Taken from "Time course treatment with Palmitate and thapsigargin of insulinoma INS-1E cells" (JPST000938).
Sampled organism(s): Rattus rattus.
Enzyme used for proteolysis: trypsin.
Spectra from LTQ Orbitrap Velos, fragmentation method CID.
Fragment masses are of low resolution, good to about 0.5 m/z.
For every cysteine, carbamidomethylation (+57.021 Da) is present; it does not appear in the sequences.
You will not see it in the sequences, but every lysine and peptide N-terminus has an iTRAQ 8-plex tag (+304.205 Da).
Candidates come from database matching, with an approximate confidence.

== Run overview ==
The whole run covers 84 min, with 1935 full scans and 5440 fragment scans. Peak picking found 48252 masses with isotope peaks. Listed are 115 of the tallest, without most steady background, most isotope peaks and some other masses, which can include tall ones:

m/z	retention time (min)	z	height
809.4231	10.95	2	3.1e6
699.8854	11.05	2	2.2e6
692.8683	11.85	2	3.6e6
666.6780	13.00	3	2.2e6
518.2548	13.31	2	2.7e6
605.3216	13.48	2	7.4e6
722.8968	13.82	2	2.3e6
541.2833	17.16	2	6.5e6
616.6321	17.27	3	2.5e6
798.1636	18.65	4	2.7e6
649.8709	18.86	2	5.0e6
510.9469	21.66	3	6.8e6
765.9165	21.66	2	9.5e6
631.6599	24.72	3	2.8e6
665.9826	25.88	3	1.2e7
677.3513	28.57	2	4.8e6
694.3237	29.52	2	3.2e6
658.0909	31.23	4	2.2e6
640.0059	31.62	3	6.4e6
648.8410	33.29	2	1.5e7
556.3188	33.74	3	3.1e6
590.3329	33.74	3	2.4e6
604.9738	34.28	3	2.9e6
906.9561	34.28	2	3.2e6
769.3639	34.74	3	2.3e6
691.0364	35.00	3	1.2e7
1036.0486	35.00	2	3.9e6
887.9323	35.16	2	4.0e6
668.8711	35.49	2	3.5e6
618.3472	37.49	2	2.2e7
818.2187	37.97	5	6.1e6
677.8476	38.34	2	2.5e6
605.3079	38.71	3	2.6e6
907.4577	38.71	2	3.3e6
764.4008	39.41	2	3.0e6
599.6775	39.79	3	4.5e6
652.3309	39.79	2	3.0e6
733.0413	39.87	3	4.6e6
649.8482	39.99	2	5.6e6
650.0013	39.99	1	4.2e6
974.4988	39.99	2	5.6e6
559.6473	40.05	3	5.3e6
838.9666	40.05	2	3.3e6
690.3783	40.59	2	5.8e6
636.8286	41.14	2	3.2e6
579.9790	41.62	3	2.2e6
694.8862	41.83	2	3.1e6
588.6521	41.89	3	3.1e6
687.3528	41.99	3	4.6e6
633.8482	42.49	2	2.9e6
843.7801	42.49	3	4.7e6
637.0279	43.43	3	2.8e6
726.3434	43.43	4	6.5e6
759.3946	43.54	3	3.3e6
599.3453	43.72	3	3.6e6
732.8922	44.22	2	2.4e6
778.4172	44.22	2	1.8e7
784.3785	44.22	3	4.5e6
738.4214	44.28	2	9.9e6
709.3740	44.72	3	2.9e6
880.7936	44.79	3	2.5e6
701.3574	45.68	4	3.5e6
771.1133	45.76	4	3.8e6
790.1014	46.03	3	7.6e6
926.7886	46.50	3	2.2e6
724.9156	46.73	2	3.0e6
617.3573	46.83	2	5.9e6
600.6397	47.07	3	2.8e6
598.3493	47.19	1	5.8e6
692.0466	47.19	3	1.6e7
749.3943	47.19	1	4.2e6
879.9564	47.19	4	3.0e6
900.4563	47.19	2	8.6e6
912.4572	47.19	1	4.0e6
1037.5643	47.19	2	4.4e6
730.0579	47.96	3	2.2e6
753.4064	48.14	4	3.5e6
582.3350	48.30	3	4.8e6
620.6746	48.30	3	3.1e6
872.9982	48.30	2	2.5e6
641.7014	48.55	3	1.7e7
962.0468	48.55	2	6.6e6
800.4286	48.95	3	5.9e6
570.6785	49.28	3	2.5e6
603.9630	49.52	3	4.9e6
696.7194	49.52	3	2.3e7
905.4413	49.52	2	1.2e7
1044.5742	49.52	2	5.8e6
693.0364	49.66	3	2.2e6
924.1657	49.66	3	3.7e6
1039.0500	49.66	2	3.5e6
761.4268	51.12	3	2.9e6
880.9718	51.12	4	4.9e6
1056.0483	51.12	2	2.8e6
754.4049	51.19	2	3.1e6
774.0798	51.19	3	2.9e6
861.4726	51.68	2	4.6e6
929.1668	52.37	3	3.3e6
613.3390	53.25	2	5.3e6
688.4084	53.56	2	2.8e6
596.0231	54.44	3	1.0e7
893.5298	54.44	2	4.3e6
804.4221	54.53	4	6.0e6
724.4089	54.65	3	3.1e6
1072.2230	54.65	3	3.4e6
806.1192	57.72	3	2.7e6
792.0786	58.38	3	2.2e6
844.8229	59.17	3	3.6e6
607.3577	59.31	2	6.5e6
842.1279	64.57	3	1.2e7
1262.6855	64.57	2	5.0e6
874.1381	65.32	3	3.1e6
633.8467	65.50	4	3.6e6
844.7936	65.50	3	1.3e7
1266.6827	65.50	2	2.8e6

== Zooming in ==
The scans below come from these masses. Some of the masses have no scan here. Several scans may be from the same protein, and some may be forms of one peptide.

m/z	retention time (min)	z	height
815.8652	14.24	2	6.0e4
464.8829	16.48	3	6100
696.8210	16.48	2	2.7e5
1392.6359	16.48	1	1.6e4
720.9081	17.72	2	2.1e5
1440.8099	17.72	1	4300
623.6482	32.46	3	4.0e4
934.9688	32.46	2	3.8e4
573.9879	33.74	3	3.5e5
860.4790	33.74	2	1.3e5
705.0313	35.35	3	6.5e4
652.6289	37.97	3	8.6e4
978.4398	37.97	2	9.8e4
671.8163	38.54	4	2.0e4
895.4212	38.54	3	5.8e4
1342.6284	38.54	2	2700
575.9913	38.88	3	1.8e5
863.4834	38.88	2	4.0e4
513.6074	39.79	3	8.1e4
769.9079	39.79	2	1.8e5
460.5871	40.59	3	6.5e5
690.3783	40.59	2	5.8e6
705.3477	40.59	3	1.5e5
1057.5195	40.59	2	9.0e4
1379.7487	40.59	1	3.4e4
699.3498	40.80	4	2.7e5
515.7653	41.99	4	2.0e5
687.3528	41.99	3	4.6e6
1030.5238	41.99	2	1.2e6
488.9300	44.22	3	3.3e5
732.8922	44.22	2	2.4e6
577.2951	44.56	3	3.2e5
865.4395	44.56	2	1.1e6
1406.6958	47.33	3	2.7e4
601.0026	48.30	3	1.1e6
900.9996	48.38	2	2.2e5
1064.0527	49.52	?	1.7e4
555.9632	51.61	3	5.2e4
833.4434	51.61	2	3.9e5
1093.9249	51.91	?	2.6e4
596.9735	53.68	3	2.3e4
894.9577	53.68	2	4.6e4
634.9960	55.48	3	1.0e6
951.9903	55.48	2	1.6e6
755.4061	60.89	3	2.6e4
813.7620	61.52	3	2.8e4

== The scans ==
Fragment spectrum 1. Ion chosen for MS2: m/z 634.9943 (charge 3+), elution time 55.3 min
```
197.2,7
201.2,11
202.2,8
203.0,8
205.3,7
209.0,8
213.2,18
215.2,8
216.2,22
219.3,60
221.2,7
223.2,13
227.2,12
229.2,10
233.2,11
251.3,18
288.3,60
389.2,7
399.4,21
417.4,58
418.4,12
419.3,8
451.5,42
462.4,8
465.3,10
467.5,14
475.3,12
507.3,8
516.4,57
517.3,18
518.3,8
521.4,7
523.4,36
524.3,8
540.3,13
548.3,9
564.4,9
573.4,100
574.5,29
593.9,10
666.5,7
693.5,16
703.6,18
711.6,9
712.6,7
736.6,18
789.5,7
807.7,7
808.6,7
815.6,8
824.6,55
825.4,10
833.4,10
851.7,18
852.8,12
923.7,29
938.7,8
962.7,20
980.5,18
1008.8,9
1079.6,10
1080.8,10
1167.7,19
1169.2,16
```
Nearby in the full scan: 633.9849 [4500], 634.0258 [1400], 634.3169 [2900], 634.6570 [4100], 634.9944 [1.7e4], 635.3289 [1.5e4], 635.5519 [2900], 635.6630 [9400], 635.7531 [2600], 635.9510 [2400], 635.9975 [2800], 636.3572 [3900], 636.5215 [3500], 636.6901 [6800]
Fragment ions:
288.3	y2+
417.4	y3+
516.4	y4+
573.4	y5+
736.6	y6+
851.7	y7+
980.5	y8+
1079.6	y9+
540.3	y9++
523.4	b1+
711.6	b3+
824.6	b4+
923.7	b5+
1167.7	b7+
399.4	y3-H2O+
693.5	b3-H2O+
418.4	y3+ iso1
517.3	y4+ iso1
524.3	b1+ iso1
574.5	y5+ iso1
852.8	y7+ iso1
Top hit: W(diox)STLVEDYGVELR (prob. 0.90)
From: 26S proteasome non-ATPase regulatory subunit 12 (Psmd12, Q5XIC6, Rattus norvegicus)

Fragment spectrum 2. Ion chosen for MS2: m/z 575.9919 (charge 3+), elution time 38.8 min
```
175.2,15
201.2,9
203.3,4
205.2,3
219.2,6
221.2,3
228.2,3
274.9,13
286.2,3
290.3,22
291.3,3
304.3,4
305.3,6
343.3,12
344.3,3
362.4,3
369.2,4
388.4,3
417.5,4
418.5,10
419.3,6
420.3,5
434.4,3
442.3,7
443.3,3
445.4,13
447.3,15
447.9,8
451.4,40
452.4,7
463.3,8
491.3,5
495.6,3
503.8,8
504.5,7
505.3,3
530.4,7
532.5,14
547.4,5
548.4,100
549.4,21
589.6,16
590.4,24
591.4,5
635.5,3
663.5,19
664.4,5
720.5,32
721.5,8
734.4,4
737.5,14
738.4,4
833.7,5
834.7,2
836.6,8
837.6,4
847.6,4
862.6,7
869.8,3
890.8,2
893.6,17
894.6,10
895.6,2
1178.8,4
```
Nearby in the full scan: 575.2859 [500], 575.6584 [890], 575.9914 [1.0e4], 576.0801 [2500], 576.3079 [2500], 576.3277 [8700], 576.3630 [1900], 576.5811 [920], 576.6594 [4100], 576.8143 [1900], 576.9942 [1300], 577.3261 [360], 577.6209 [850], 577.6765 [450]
Fragment ions:
451.4	y1+
548.4	y2+
274.9	y2++
663.5	y3+
720.5	y4+
833.7	y5+
417.5	y5++
491.3	b2+
590.4	b3+
737.5	b4+
836.6	b5+
893.6	b6+
447.3	b6++
532.5	b8++
1178.8	b9+
434.4	y1-NH3+
530.4	y2-H2O+
463.3	a2+
452.4	y1+ iso1
549.4	y2+ iso1
591.4	b3+ iso1
664.4	y3+ iso1
721.5	y4+ iso1
738.4	b4+ iso1
834.7	y5+ iso1
837.6	b5+ iso1
894.6	b6+ iso1
Top hit: DAVM(ox)VGLGDPK (prob. 0.99)
From: Non-SMC condensin II complex, subunit G2 (Ncapg2, A0ABK0LVF6, Rattus norvegicus)

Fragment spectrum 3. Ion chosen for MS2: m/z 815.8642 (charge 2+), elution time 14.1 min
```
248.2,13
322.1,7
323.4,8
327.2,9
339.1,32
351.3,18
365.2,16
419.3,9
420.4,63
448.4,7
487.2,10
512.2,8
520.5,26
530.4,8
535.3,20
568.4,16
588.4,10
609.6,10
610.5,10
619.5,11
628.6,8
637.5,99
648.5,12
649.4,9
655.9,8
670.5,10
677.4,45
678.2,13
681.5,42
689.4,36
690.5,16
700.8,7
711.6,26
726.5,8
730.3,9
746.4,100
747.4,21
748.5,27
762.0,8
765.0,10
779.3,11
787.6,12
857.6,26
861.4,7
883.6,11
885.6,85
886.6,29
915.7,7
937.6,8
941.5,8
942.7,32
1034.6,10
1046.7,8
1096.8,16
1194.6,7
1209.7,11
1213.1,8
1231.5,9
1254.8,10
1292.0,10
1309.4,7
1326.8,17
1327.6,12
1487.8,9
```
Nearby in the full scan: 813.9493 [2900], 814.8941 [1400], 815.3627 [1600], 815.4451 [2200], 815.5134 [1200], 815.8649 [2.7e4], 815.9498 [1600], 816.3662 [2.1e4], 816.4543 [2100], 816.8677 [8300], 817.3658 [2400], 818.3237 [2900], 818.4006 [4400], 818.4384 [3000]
Fragment ions:
339.1	y2+
535.3	y4+
689.4	y6+
746.4	y7+
883.6	y8+
420.4	b1+
677.4	b3+
748.5	b4+
885.6	b5+
942.7	b6+
1096.8	b8+
322.1	y2-NH3+
1194.6	y11-NH3+
530.4	b2-H2O+
520.5	a2+
857.6	a5+
678.2	b3+ iso1
690.5	y6+ iso1
747.4	y7+ iso1
886.6	b5+ iso1
Top hit: DQEAHGPGPVCC (prob. 0.99)
From: Tectonin beta-propeller repeat-containing protein 1 (Tecpr1, Q3ZBA0, Rattus norvegicus)

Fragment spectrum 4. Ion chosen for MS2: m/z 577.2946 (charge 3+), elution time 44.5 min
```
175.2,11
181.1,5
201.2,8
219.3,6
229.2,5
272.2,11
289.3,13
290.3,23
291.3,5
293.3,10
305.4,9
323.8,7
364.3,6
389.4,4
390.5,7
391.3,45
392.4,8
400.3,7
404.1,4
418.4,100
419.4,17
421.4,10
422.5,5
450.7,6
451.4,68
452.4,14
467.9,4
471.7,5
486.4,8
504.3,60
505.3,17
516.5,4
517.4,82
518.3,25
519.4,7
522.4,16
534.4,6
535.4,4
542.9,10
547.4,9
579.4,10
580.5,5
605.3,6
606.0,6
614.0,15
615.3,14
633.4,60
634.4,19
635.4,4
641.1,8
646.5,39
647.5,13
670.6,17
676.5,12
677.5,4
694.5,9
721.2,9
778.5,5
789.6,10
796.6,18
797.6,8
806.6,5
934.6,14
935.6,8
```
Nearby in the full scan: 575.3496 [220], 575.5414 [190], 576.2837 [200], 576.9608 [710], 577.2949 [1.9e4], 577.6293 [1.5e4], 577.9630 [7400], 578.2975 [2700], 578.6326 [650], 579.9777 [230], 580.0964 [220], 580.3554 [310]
Fragment ions:
175.2	y1+
290.3	y2+
391.3	y3+
504.3	y4+
633.4	y5+
796.6	y6+
542.9	y8++
418.4	b1+
517.4	b2+
646.5	b3+
806.6	b4+
934.6	b5+
467.9	b5++
614.0	b7++
670.6	b8++
721.2	b9++
272.2	y2-H2O+
486.4	y4-H2O+
392.4	y3+ iso1
419.4	b1+ iso1
505.3	y4+ iso1
518.3	b2+ iso1
634.4	y5+ iso1
647.5	b3+ iso1
797.6	y6+ iso1
935.6	b5+ iso1
Top hit: LVECQYELTDR (prob. 0.99)
From: ARF GTPase-activating protein GIT1 (Git1, Q9Z272, Rattus norvegicus)

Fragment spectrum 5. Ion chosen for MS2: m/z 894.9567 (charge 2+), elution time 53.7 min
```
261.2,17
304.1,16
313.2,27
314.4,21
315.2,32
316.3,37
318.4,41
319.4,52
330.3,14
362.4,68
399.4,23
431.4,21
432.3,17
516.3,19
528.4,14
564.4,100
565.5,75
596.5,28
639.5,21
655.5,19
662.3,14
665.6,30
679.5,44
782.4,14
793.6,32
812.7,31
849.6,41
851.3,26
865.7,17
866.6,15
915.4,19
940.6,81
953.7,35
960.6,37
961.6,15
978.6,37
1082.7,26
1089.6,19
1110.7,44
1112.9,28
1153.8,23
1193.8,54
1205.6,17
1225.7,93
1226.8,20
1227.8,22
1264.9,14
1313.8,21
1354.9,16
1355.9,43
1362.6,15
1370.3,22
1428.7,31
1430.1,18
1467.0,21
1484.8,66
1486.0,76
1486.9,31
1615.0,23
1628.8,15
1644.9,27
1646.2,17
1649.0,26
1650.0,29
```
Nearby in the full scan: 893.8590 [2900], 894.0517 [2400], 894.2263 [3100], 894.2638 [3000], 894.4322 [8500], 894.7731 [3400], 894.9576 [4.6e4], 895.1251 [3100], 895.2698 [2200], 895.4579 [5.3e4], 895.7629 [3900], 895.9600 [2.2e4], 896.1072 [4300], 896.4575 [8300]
Fragment ions:
564.4	y4+
679.5	y5+
849.6	y7+
1193.8	y10+
362.4	b1+
596.5	b3+
812.7	b5+
940.6	b6+
1110.7	b8+
1225.7	b9+
1354.9	b10+
1615.0	b12+
1089.6	y9-NH3+
431.4	b2-H2O+
1484.8	b11-NH3+
655.5	a4+
1082.7	a8+
1226.8	b9+ iso1
Top hit: GSFSEQGIN(deam)EFLR (prob. 0.99)
From: Protein disulfide-isomerase A6 (Pdia6, Q63081, Rattus norvegicus)

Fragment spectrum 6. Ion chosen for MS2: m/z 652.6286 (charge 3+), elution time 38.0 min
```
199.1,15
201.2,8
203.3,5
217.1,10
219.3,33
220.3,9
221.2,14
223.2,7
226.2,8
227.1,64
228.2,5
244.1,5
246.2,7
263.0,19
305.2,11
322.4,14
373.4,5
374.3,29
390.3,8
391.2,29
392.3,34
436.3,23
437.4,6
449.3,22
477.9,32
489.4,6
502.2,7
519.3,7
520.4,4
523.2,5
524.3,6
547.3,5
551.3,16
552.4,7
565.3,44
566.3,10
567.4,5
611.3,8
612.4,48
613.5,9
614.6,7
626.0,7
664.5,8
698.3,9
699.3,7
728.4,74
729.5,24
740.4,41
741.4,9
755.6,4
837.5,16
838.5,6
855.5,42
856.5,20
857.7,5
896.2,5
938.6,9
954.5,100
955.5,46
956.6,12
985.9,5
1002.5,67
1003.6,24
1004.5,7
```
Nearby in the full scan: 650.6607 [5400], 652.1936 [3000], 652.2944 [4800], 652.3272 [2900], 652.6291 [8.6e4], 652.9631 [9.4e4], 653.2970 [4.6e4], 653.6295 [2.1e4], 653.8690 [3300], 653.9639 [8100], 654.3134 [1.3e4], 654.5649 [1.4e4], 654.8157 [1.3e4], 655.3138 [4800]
Fragment ions:
322.4	y2+
436.3	y3+
565.3	y4+
728.4	y5+
954.5	y7+
477.9	y7++
551.3	y8++
392.3	b1+
449.3	b2+
612.4	b3+
740.4	b4+
855.5	b5+
1002.5	b6+
305.2	y2-NH3+
547.3	y4-H2O+
837.5	b5-H2O+
437.4	y3+ iso1
566.3	y4+ iso1
613.5	b3+ iso1
729.5	y5+ iso1
741.4	b4+ iso1
856.5	b5+ iso1
955.5	y7+ iso1
1003.6	b6+ iso1
Top hit: SGYQDM(ox)PEYENFR (prob. 0.99)
From: a variant or close relative of Protein transport protein SEC23 (Sec23b, A0A8I5ZKS5, Rattus norvegicus)

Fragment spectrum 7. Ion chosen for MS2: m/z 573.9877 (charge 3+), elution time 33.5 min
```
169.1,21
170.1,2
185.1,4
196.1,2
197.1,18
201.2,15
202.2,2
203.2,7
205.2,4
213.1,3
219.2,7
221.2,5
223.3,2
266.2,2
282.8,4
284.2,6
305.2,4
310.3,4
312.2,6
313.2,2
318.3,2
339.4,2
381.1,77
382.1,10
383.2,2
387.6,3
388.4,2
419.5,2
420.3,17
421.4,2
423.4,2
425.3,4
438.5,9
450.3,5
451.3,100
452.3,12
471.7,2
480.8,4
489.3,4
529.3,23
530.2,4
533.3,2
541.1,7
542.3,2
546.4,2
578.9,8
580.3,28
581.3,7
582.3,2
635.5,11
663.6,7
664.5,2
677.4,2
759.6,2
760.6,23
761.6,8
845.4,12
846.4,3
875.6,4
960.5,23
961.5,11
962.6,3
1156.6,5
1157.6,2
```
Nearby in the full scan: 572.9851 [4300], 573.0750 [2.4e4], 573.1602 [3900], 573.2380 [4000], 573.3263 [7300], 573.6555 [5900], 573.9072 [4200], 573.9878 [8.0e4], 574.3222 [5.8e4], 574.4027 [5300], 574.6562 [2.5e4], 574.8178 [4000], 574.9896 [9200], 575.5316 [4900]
Fragment ions:
451.3	y1+
282.8	y2++
663.6	y3+
760.6	y4+
381.1	y4++
875.6	y5+
438.5	y5++
420.3	b1+
580.3	b2+
677.4	b3+
845.4	b5+
423.4	b5++
960.5	b6+
480.8	b6++
529.3	b7++
1156.6	b8+
578.9	b8++
635.5	b9++
546.4	y2-H2O+
421.4	b1+ iso1
452.3	y1+ iso1
581.3	b2+ iso1
664.5	y3+ iso1
761.6	y4+ iso1
846.4	b5+ iso1
961.5	b6+ iso1
1157.6	b8+ iso1
Top hit: DCPPADPVIK (prob. 0.99)
From: Glutathione S-transferase theta-1 (Gstt1, Q01579, Rattus norvegicus)

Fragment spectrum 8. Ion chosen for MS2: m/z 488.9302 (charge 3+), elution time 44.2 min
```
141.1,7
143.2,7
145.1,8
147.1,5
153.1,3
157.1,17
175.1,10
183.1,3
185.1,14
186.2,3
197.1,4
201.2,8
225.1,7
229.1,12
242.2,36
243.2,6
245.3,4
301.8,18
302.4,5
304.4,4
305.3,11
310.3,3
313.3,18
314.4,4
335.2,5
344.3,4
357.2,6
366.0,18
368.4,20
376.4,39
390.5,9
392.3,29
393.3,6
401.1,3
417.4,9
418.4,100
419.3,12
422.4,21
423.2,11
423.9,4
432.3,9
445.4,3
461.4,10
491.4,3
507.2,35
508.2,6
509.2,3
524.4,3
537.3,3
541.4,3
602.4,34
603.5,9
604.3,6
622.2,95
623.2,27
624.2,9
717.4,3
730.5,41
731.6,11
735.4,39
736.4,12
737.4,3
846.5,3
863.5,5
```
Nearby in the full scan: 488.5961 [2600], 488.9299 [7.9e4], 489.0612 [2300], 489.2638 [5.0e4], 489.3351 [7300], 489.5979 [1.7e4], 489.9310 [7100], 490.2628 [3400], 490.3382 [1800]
Fragment ions:
175.1	y1+
335.2	y2+
392.3	y3+
507.2	y4+
622.2	y5+
735.4	y6+
368.4	y6++
863.5	y7+
432.3	y7++
524.4	y9++
418.4	b1+
602.4	b3+
301.8	b3++
730.5	b4+
422.4	b5++
157.1	y1-H2O+
717.4	y6-H2O+
461.4	a2+
393.3	y3+ iso1
419.3	b1+ iso1
508.2	y4+ iso1
603.5	b3+ iso1
623.2	y5+ iso1
731.6	b4+ iso1
736.4	y6+ iso1
Top hit: IALQLDDGCR (prob. 0.99)
From: Tether containing UBX domain for GLUT4 (Aspscr1, A6HLH6, Rattus norvegicus)

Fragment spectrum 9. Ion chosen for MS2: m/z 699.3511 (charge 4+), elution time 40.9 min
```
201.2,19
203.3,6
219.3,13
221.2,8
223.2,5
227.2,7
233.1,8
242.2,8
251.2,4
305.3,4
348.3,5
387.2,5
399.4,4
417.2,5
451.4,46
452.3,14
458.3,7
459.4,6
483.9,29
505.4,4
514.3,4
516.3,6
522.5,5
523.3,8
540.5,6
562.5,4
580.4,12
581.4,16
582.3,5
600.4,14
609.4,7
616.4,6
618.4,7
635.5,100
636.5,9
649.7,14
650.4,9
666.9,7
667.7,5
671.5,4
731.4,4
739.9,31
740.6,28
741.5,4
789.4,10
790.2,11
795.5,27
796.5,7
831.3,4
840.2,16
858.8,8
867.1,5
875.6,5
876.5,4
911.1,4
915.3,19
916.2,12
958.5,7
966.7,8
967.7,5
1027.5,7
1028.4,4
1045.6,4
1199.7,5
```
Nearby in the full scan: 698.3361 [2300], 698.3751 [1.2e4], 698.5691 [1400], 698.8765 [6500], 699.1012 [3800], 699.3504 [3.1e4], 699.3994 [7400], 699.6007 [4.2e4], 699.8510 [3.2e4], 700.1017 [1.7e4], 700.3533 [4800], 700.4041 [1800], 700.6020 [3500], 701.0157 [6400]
Fragment ions:
451.4	y1+
580.4	y2+
740.6	y3+
966.7	y5+
483.9	y5++
540.5	y6++
618.4	y7++
739.9	y9++
789.4	y10++
840.2	y11++
875.6	y12++
581.4	b2+
795.5	b4+
958.5	b5+
1045.6	b6+
915.3	b13++
562.5	y2-H2O+
1027.5	b6-H2O+
1199.7	b8-H2O+
582.3	b2+ iso1
741.5	y3+ iso1
796.5	b4+ iso1
967.7	y5+ iso1
1028.4	b6-H2O+ iso1
Top hit: M(ox)EVDYSATVDQRLPECEK (prob. 0.99)
From: 26S proteasome non-ATPase regulatory subunit 12 (Psmd12, Q5XIC6, Rattus norvegicus)

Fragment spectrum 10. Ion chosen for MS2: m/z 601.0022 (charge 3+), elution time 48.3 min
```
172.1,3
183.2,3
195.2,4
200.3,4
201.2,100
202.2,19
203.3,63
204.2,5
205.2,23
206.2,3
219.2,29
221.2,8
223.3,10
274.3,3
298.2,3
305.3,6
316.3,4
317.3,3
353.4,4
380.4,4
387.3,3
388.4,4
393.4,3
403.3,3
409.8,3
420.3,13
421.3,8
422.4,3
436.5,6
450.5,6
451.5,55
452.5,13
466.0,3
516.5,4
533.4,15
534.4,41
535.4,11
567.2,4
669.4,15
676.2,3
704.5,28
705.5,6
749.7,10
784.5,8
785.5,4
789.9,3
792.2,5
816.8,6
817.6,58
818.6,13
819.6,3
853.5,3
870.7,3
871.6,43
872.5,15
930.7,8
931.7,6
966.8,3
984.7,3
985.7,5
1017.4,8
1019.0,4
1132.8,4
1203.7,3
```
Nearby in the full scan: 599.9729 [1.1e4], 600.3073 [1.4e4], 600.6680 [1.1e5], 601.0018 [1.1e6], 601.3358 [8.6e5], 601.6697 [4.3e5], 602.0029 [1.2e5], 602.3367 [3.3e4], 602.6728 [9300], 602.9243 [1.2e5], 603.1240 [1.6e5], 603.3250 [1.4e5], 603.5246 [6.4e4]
Fragment ions:
451.5	y1+
669.4	y3+
784.5	y4+
871.6	y5+
436.5	y5++
984.7	y6+
420.3	b1+
533.4	b2+
704.5	b4+
817.6	b5+
930.7	b6+
466.0	b6++
1132.8	b8+
1203.7	b9+
853.5	y5-H2O+
452.5	y1+ iso1
705.5	b4+ iso1
785.5	y4+ iso1
818.6	b5+ iso1
872.5	y5+ iso1
931.7	b6+ iso1
Top hit: DIGNIISDAM(ox)K (prob. 0.99)
From: 60 kDa heat shock protein, mitochondrial (Hspd1, P63039, Rattus norvegicus)

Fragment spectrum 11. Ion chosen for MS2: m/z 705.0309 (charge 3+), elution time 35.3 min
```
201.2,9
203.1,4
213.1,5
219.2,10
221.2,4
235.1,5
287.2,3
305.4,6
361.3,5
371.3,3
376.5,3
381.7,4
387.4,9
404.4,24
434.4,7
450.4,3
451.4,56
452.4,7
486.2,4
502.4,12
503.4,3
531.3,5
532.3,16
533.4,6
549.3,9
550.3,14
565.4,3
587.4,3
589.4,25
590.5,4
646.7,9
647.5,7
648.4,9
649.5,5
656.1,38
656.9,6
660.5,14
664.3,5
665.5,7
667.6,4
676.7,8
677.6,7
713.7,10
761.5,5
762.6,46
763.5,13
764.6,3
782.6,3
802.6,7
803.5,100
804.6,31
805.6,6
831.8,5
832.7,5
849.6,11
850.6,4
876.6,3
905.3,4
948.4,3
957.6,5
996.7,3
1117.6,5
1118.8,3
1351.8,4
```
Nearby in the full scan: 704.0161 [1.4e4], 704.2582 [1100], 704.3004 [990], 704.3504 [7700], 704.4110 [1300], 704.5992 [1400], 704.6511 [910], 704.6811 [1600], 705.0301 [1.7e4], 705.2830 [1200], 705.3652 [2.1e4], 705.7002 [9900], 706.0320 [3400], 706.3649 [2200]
Fragment ions:
451.4	y1+
665.5	y3+
762.6	y4+
849.6	y5+
996.7	y6+
656.1	y9++
713.7	y10++
404.4	b1+
532.3	b2+
589.4	b3+
803.5	b5+
957.6	b7+
1117.6	b8+
1351.8	b10+
676.7	b10++
434.4	y1-NH3+
648.4	y3-NH3+
660.5	a4+
550.3	y2+ or b8-H2O++
452.4	y1+ iso1
533.4	b2+ iso1
590.5	b3+ iso1
763.5	y4+ iso1
804.6	b5+ iso1
850.6	y5+ iso1
1118.8	b8+ iso1
Top hit: VQGVDPGCM(ox)SPDVK (prob. 0.99)
From: LIM domain kinase 1 (Limk1, P53669, Rattus norvegicus)

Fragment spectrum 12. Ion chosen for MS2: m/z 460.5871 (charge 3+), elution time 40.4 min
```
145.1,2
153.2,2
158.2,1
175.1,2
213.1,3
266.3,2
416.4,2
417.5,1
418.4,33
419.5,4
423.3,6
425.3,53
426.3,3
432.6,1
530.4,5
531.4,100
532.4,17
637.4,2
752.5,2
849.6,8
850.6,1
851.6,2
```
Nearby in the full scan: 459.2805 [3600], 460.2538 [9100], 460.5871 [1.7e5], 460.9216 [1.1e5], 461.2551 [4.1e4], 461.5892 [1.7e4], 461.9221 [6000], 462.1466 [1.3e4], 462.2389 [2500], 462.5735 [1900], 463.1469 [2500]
Fragment ions:
423.3	y3+
637.4	y5+
752.5	y6+
849.6	y7+
425.3	y7++
418.4	b1+
531.4	b2+
266.3	b2++
419.5	b1+ iso1
532.4	b2+ iso1
850.6	y7+ iso1
Top hit: LIPDDVM(ox)TR (prob. 0.99)
From: GTP:AMP phosphotransferase AK3, mitochondrial (Ak3, A0A8I6G902, Rattus norvegicus)

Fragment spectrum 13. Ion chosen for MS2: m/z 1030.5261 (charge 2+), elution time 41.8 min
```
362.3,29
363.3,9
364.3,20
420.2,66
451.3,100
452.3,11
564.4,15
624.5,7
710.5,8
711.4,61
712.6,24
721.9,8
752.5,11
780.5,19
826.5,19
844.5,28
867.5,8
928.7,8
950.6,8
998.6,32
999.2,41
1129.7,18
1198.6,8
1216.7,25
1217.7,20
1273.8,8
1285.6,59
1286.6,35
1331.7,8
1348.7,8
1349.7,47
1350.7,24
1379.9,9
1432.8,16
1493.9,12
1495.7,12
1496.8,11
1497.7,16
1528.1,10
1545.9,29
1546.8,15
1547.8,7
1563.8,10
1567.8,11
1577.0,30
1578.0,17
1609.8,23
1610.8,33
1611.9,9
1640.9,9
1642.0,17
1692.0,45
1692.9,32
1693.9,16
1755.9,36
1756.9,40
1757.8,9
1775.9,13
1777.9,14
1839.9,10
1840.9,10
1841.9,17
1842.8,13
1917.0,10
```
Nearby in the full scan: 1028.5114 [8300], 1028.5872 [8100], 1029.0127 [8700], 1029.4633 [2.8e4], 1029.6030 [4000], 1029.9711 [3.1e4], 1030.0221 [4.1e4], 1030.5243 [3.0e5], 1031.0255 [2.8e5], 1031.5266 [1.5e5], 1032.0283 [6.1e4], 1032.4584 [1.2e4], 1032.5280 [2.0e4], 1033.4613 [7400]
Fragment ions:
451.3	y1+
564.4	y2+
711.4	y3+
1129.7	y7+
1216.7	y8+
1379.9	y9+
1493.9	y11+
1640.9	y12+
420.2	b1+
624.5	b3+
844.5	b5+
1349.7	b10+
1609.8	b12+
1198.6	y8-H2O+
1331.7	b10-H2O+
826.5	y4+ or b5-H2O+
452.3	y1+ iso1
712.6	y3+ iso1
1217.7	y8+ iso1
1350.7	b10+ iso1
Top hit: DM(ox)GGYSTTTDFIK (prob. 0.99)
From: Isocitrate dehydrogenase [NAD] subunit beta, mitochondrial (Idh3B, Q68FX0, Rattus norvegicus)

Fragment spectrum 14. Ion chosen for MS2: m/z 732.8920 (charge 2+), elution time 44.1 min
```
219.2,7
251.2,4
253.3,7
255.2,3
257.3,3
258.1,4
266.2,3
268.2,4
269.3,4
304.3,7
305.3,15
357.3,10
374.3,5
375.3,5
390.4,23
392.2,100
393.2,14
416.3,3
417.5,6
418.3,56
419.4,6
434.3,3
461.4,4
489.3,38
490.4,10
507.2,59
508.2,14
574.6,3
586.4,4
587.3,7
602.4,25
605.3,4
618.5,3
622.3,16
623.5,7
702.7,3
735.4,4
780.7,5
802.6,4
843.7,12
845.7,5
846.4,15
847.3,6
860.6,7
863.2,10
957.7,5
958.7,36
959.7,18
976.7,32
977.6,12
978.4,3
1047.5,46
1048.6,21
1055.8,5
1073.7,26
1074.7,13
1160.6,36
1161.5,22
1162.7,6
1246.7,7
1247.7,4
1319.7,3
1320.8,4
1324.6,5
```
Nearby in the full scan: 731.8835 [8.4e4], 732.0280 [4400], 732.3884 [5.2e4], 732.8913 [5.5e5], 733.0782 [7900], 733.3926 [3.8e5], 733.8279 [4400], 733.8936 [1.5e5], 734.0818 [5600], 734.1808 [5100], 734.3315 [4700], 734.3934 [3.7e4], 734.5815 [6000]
The same neutral mass as scan 8, in a different charge state and at about the same time. Shared peaks include that scan's b1+, b3+, y3+, y4+, y5+, y6+ and y7+.
Fragment ions:
392.2	y3+
507.2	y4+
622.3	y5+
735.4	y6+
863.2	y7+
976.7	y8+
1047.5	y9+
418.3	b1+
489.3	b2+
602.4	b3+
843.7	b5+
958.7	b6+
1073.7	b7+
605.3	y5-NH3+
846.4	y7-NH3+
390.4	a1+
461.4	a2+
574.6	a3+
393.2	y3+ iso1
419.4	b1+ iso1
490.4	b2+ iso1
508.2	y4+ iso1
847.3	y7-NH3+ iso1
959.7	b6+ iso1
977.6	y8+ iso1
1048.6	y9+ iso1
1074.7	b7+ iso1
Top hit: IALQLDDGCR (prob. 0.99)
From: Tether containing UBX domain for GLUT4 (Aspscr1, A6HLH6, Rattus norvegicus)

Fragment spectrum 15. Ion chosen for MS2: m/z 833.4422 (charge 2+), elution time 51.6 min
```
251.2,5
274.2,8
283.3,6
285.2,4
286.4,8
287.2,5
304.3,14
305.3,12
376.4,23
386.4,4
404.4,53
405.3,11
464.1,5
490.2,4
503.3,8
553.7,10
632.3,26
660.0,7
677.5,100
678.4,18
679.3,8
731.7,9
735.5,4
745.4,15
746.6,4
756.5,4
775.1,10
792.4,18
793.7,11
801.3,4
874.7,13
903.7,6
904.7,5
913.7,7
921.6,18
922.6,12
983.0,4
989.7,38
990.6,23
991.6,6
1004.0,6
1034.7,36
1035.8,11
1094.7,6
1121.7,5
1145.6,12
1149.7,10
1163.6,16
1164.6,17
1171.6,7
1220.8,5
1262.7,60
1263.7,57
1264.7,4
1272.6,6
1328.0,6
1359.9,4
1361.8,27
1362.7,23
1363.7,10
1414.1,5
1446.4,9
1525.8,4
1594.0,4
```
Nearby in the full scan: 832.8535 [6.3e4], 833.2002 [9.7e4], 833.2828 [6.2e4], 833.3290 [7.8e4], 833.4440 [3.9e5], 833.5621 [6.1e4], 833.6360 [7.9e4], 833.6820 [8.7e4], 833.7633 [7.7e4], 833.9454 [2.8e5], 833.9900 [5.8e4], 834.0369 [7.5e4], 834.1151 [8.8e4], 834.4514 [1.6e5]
Fragment ions:
677.5	y5+
792.4	y6+
921.6	y7+
1034.7	y8+
1163.6	y9+
1262.7	y10+
503.3	b2+
745.4	b4+
874.7	b5+
989.7	b6+
1149.7	b7+
285.2	y2-H2O+
286.4	y2-NH3+
386.4	y3-H2O+
903.7	y7-H2O+
1145.6	y9-H2O+
376.4	a1+
1121.7	a7+
404.4	y3+ or b1+
632.3	b3+ or y10++
678.4	y5+ iso1
904.7	y7-H2O+ iso1
922.6	y7+ iso1
990.6	b6+ iso1
1035.8	y8+ iso1
1263.7	y10+ iso1
Top hit: VVELEDCITQR (prob. 0.99)
From: Golgin subfamily A member 4 (Golga4, Q5U4E6, Rattus norvegicus)

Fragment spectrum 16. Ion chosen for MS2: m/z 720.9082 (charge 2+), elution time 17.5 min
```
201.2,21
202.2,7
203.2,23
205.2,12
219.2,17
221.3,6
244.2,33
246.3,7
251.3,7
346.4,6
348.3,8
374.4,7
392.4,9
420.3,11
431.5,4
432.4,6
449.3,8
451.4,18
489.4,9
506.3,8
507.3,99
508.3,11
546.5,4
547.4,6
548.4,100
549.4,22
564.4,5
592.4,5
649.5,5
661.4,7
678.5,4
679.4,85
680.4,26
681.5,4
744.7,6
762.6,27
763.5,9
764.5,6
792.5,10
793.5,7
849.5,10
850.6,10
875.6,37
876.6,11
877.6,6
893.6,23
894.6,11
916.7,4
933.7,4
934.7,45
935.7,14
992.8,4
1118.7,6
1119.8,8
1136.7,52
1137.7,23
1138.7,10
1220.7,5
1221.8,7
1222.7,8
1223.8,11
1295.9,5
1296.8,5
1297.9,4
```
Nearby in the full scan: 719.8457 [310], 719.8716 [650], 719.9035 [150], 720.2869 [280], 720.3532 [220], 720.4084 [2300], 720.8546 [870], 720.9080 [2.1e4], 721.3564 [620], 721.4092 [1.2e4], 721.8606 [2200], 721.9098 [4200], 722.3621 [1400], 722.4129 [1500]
Fragment ions:
451.4	y1+
548.4	y2+
649.5	y3+
762.6	y4+
934.7	y6+
392.4	b1+
507.3	b2+
564.4	b3+
679.4	b4+
792.5	b5+
893.6	b6+
744.7	y4-H2O+
916.7	y6-H2O+
489.4	b2-H2O+
547.4	b3-NH3+
661.4	b4-H2O+
508.3	b2+ iso1
549.4	y2+ iso1
680.4	b4+ iso1
763.5	y4+ iso1
894.6	b6+ iso1
935.7	y6+ iso1
Top hit: SN(deam)GDLTPK (prob. 0.98)
From: MARCKS-related protein (Marcksl1, Q9EPH2, Rattus norvegicus)

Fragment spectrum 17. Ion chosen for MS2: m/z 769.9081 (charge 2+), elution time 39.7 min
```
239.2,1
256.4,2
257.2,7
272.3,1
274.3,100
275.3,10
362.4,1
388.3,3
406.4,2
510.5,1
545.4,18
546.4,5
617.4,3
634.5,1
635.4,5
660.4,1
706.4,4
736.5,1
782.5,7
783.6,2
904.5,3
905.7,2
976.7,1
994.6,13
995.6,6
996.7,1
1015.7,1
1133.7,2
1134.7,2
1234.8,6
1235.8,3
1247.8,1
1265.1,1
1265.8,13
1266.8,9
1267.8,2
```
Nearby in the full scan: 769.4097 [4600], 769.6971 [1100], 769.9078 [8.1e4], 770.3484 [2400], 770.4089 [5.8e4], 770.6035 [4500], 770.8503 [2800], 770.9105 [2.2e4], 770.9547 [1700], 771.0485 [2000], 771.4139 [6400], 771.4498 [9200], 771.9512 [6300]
Fragment ions:
274.3	y2+
545.4	y5+
904.5	y8+
406.4	b1+
635.4	b3+
782.5	b4+
994.6	b6+
1265.8	b9+
257.2	y2-NH3+
617.4	b3-H2O+
546.4	y5+ iso1
783.6	b4+ iso1
995.6	b6+ iso1
1266.8	b9+ iso1
Top hit: TTQFPDGVDVR (prob. 0.99)
From: Lysosomal phospholipase A and acyltransferase (Pla2g15, Q675A5, Rattus norvegicus)

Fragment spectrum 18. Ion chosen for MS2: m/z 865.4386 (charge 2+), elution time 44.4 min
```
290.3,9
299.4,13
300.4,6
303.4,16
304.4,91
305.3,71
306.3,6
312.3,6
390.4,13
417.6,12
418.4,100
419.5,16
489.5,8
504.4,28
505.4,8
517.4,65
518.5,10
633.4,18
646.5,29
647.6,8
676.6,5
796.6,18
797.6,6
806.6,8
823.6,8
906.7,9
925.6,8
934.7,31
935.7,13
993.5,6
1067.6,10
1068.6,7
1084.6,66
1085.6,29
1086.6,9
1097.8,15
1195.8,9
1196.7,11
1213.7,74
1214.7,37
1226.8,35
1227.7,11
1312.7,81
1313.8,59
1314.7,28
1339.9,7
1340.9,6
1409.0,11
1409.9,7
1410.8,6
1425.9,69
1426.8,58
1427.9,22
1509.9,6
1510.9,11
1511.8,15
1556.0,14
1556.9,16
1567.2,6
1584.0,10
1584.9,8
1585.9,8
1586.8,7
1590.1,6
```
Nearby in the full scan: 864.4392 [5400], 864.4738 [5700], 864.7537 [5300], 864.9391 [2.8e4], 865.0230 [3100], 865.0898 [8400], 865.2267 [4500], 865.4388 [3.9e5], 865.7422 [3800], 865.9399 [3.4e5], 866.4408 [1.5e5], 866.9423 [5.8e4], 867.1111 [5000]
Same neutral mass as scan 4, in a different charge state and at about the same time. Recurring here: that scan's b2+, b3+, b4+, b5+, y2+, y4+, y5+ and y6+.
Fragment ions:
290.3	y2+
504.4	y4+
633.4	y5+
796.6	y6+
1084.6	y8+
1213.7	y9+
1312.7	y10+
418.4	b1+
517.4	b2+
646.5	b3+
806.6	b4+
934.7	b5+
1097.8	b6+
1226.8	b7+
1339.9	b8+
1556.0	b10+
1067.6	y8-NH3+
1196.7	y9-NH3+
390.4	a1+
489.5	a2+
419.5	b1+ iso1
505.4	y4+ iso1
518.5	b2+ iso1
647.6	b3+ iso1
797.6	y6+ iso1
935.7	b5+ iso1
1068.6	y8-NH3+ iso1
1085.6	y8+ iso1
1214.7	y9+ iso1
1227.7	b7+ iso1
1313.8	y10+ iso1
1340.9	b8+ iso1
1556.9	b10+ iso1
Top hit: LVECQYELTDR (prob. 0.99)
From: ARF GTPase-activating protein GIT1 (Git1, Q9Z272, Rattus norvegicus)

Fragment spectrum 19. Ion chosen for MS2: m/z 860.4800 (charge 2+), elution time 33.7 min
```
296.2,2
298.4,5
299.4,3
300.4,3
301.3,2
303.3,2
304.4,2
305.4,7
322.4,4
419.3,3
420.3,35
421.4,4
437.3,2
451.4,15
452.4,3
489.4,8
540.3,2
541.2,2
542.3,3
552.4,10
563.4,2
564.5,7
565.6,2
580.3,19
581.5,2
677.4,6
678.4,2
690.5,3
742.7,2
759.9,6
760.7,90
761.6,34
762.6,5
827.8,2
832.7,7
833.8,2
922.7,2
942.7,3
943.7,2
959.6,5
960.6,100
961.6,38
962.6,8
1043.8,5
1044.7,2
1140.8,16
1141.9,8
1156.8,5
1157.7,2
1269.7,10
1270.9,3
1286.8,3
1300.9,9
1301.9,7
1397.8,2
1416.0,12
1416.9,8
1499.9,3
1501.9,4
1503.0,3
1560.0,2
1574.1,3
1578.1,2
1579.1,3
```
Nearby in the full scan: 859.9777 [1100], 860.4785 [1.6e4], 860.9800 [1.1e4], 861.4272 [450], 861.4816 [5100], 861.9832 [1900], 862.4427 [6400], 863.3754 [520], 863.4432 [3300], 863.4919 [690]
Same neutral mass as scan 7, in a different charge state and at about the same time. Recurring here: scan 7's b1+, b2+, b3+, b6+, b8+, y1+ and y4+.
Fragment ions:
451.4	y1+
564.5	y2+
760.7	y4+
1043.8	y7+
1140.8	y8+
1300.9	y9+
420.3	b1+
580.3	b2+
677.4	b3+
960.6	b6+
1156.8	b8+
1269.7	b9+
742.7	y4-H2O+
552.4	a2+
421.4	b1+ iso1
452.4	y1+ iso1
565.6	y2+ iso1
581.5	b2+ iso1
678.4	b3+ iso1
761.6	y4+ iso1
961.6	b6+ iso1
1044.7	y7+ iso1
1141.9	y8+ iso1
1157.7	b8+ iso1
1270.9	b9+ iso1
1301.9	y9+ iso1
Top hit: DCPPADPVIK (prob. 0.99)
From: Glutathione S-transferase theta-1 (Gstt1, Q01579, Rattus norvegicus)

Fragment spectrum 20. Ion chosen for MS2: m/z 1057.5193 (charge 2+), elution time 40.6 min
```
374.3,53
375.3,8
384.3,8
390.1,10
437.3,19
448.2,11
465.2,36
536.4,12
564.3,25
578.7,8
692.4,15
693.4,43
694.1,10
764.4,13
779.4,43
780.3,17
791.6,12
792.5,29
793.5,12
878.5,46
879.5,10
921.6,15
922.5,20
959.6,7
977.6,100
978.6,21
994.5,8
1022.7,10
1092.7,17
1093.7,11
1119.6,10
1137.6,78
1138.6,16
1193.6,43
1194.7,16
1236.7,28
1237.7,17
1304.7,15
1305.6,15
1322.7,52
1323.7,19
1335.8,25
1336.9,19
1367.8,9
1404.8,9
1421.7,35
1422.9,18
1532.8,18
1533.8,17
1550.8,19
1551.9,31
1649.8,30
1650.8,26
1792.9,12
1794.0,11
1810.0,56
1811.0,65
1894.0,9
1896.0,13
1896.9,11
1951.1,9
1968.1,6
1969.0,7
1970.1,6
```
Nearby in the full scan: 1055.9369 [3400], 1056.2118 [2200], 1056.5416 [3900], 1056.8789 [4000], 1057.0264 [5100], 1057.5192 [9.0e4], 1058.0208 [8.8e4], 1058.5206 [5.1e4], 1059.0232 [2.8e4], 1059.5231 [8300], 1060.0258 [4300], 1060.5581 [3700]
Fragment ions:
692.4	y7+
779.4	y8+
878.5	y9+
977.6	y10+
1092.7	y11+
1193.6	y12+
1322.7	y13+
1421.7	y14+
1550.8	y15+
1649.8	y16+
465.2	b1+
564.3	b2+
693.4	b3+
792.5	b4+
921.6	b5+
1022.7	b6+
1137.6	b7+
1236.7	b8+
1335.8	b9+
959.6	y10-H2O+
1304.7	y13-H2O+
1305.6	y13-NH3+
1532.8	y15-H2O+
1119.6	b7-H2O+
437.3	a1+
536.4	a2+
764.4	a4+
994.5	a6+
390.1	y4+ or y8++
1404.8	b10-H2O+ or y14-NH3+
780.3	y8+ iso1
793.5	b4+ iso1
879.5	y9+ iso1
978.6	y10+ iso1
1093.7	y11+ iso1
1138.6	b7+ iso1
1194.7	y12+ iso1
1237.7	b8+ iso1
1323.7	y13+ iso1
1336.9	b9+ iso1
1422.9	y14+ iso1
1650.8	y16+ iso1
Top hit: CVEVETDVVSNTSGSAR (prob. 0.99)
From: Ribosomal RNA-processing protein 42 (Exosc7, A0ABK0M8G9, Rattus norvegicus)

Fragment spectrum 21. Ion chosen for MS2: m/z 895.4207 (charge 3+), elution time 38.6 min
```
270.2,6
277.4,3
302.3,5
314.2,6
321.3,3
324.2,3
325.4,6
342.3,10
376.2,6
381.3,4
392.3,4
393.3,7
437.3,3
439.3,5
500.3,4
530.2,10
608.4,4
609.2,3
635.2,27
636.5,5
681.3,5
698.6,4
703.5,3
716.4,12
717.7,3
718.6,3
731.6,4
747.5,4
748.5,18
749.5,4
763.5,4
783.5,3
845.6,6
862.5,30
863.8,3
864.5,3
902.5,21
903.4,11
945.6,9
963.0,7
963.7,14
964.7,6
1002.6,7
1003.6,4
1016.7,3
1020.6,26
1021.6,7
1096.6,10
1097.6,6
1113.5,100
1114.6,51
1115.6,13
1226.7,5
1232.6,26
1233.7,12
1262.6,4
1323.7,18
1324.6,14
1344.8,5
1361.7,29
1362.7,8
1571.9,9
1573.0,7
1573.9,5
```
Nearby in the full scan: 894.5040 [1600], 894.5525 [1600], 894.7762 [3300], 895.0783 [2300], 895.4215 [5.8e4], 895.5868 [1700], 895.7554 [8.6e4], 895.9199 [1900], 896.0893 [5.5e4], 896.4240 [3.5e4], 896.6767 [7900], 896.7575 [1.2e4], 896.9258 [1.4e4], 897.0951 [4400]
Fragment ions:
393.3	y2+
530.2	y3+
716.4	y5+
902.5	y7+
1113.5	y9+
1226.7	y10+
1323.7	y11+
392.3	b1+
748.5	b4+
862.5	b5+
963.7	b6+
1020.6	b7+
1232.6	b9+
1361.7	b10+
1571.9	b12+
376.2	y2-NH3+
1096.6	y9-NH3+
731.6	b4-NH3+
945.6	b6-H2O+
1002.6	b7-H2O+
749.5	b4+ iso1
903.4	y7+ iso1
964.7	b6+ iso1
1021.6	b7+ iso1
1097.6	y9-NH3+ iso1
1114.6	y9+ iso1
1233.7	b9+ iso1
1324.6	y11+ iso1
1362.7	b10+ iso1
1573.0	b12+ iso1
Top hit: SQDLNTGPDEPLPNGEGEHW(diox)R (prob. 0.85); alternatively something else (prob. 0.15)
From: Reticulon-2 (Rtn2, Q6WN19, Rattus norvegicus)

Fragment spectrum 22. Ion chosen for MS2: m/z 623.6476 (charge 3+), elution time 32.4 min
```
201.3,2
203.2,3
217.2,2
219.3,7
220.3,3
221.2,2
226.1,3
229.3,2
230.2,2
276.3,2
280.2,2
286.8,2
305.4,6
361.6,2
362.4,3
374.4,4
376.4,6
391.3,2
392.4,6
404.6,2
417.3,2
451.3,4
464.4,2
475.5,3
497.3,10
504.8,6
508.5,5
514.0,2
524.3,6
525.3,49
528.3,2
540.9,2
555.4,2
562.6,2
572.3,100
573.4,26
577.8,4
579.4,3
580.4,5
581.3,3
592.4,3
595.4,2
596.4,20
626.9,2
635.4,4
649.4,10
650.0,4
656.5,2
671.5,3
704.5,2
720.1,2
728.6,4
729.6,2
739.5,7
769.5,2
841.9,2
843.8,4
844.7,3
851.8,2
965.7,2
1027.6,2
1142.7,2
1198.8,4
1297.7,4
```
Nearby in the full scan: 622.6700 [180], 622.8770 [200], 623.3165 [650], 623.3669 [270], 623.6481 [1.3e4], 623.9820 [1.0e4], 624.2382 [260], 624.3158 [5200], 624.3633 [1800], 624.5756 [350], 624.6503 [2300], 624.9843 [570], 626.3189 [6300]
Fragment ions:
376.4	y3+
475.5	y4+
572.3	y5+
671.5	y6+
728.6	y7+
843.8	y8+
508.5	y10++
392.4	b1+
592.4	b3+
514.0	b7++
1198.8	b9+
1297.7	b10+
649.4	b10++
451.3	a2+
573.4	y5+ iso1
729.6	y7+ iso1
Top hit: SSLM(ox)DTADGVPVNSR (prob. 0.99)
From: Disco-interacting protein 2 homolog B (Dip2b, A0ABK0M0J6, Rattus norvegicus)

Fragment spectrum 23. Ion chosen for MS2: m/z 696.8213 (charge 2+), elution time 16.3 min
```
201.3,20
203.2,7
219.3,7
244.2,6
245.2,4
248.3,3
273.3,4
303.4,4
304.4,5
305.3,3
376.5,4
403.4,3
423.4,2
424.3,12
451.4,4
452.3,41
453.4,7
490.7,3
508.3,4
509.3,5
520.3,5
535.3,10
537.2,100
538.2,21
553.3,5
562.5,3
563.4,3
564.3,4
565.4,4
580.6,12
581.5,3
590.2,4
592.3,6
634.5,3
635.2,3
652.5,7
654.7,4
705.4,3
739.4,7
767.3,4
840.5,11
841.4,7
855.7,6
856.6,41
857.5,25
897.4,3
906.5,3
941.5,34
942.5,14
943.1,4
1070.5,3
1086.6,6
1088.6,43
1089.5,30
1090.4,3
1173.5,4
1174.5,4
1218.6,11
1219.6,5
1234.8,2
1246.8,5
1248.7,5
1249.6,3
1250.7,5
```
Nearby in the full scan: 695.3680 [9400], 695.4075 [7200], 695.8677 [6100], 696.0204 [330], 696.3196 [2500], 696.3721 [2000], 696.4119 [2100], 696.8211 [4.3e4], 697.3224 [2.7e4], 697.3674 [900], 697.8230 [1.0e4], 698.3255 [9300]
Fragment ions:
537.2	y4+
652.5	y5+
739.4	y6+
840.5	y7+
941.5	y8+
452.3	b1+
553.3	b2+
856.6	b5+
1218.6	b8+
273.3	y2-NH3+
520.3	y4-NH3+
535.3	b2-H2O+
424.3	a1+
453.4	b1+ iso1
538.2	y4+ iso1
841.4	y7+ iso1
857.5	b5+ iso1
942.5	y8+ iso1
1219.6	b8+ iso1
Top hit: FTTSDSCDR (prob. 0.99)
From: TLE family member 5 (Tle5, P63003, Rattus norvegicus)

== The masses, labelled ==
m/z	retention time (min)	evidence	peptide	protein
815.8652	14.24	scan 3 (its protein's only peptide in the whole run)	DQEAHGPGPVCC	Tecpr1 (rests on one peptide)
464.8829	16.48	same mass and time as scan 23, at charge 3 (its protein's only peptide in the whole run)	FTTSDSCDR	Tle5 (rests on one peptide)
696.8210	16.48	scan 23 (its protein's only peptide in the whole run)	FTTSDSCDR	Tle5 (rests on one peptide)
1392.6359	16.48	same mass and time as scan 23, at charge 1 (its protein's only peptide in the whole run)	FTTSDSCDR	Tle5 (rests on one peptide)
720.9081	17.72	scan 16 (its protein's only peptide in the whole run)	SN(deam)GDLTPK	Marcksl1 (rests on one peptide)
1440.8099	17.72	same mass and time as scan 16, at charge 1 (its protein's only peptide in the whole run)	SN(deam)GDLTPK	Marcksl1 (rests on one peptide)
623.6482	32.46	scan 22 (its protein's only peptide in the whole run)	SSLM(ox)DTADGVPVNSR	Dip2b (rests on one peptide)
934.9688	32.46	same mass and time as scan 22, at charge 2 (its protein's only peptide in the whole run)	SSLM(ox)DTADGVPVNSR	Dip2b (rests on one peptide)
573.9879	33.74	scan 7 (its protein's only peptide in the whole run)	DCPPADPVIK	Gstt1 (rests on one peptide)
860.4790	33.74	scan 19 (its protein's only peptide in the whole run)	DCPPADPVIK	Gstt1 (rests on one peptide)
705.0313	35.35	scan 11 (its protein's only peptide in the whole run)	VQGVDPGCM(ox)SPDVK	Limk1 (rests on one peptide)
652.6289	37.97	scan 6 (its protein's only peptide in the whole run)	SGYQDM(ox)PEYENFR	a variant or close relative of Sec23b (rests on one peptide)
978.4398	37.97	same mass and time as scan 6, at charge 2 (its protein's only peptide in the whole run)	SGYQDM(ox)PEYENFR	a variant or close relative of Sec23b (rests on one peptide)
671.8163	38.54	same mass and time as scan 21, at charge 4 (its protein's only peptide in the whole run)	SQDLNTGPDEPLPNGEGEHW(diox)R	Rtn2 (rests on one peptide)
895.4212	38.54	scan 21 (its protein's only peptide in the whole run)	SQDLNTGPDEPLPNGEGEHW(diox)R	Rtn2 (rests on one peptide)
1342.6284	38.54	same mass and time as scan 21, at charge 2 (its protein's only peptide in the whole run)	SQDLNTGPDEPLPNGEGEHW(diox)R	Rtn2 (rests on one peptide)
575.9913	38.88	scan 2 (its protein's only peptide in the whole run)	DAVM(ox)VGLGDPK	Ncapg2 (rests on one peptide)
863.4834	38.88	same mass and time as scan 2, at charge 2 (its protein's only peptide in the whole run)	DAVM(ox)VGLGDPK	Ncapg2 (rests on one peptide)
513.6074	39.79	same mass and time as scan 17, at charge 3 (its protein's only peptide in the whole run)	TTQFPDGVDVR	Pla2g15 (rests on one peptide)
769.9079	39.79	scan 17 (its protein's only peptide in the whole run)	TTQFPDGVDVR	Pla2g15 (rests on one peptide)
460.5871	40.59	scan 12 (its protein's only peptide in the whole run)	LIPDDVM(ox)TR	Ak3 (rests on one peptide)
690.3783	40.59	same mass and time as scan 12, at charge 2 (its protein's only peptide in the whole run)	LIPDDVM(ox)TR	Ak3 (rests on one peptide)
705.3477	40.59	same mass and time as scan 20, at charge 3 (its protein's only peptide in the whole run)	CVEVETDVVSNTSGSAR	Exosc7 (rests on one peptide)
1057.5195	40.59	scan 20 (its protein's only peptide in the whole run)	CVEVETDVVSNTSGSAR	Exosc7 (rests on one peptide)
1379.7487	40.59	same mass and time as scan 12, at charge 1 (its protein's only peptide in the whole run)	LIPDDVM(ox)TR	Ak3 (rests on one peptide)
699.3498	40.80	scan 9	M(ox)EVDYSATVDQRLPECEK	Psmd12
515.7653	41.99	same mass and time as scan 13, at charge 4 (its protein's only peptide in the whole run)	DM(ox)GGYSTTTDFIK	Idh3B (rests on one peptide)
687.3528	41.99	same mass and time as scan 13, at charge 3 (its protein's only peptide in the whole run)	DM(ox)GGYSTTTDFIK	Idh3B (rests on one peptide)
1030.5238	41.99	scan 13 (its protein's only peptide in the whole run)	DM(ox)GGYSTTTDFIK	Idh3B (rests on one peptide)
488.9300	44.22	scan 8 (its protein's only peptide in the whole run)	IALQLDDGCR	Aspscr1 (rests on one peptide)
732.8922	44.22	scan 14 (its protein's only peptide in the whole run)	IALQLDDGCR	Aspscr1 (rests on one peptide)
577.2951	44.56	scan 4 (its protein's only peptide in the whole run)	LVECQYELTDR	Git1 (rests on one peptide)
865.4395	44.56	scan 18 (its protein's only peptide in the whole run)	LVECQYELTDR	Git1 (rests on one peptide)
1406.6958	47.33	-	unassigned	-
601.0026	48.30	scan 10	DIGNIISDAM(ox)K	Hspd1
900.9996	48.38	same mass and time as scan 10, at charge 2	DIGNIISDAM(ox)K	Hspd1
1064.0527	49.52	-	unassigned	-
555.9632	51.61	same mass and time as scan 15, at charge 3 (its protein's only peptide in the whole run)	VVELEDCITQR	Golga4 (rests on one peptide)
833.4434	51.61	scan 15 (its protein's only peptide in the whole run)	VVELEDCITQR	Golga4 (rests on one peptide)
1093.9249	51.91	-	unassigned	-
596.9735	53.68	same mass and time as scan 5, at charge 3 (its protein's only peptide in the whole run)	GSFSEQGIN(deam)EFLR	Pdia6 (rests on one peptide)
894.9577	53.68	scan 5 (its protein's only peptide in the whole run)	GSFSEQGIN(deam)EFLR	Pdia6 (rests on one peptide)
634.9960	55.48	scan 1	W(diox)STLVEDYGVELR	Psmd12
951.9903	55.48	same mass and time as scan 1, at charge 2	W(diox)STLVEDYGVELR	Psmd12
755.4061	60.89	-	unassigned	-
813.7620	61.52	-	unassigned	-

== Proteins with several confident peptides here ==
- Scans 1 and 9: 2 peptides of 26S proteasome non-ATPase regulatory subunit 12 (Psmd12, Q5XIC6, Rattus norvegicus). These scans cover residues 16-33 and 317-329 of its 456 residues.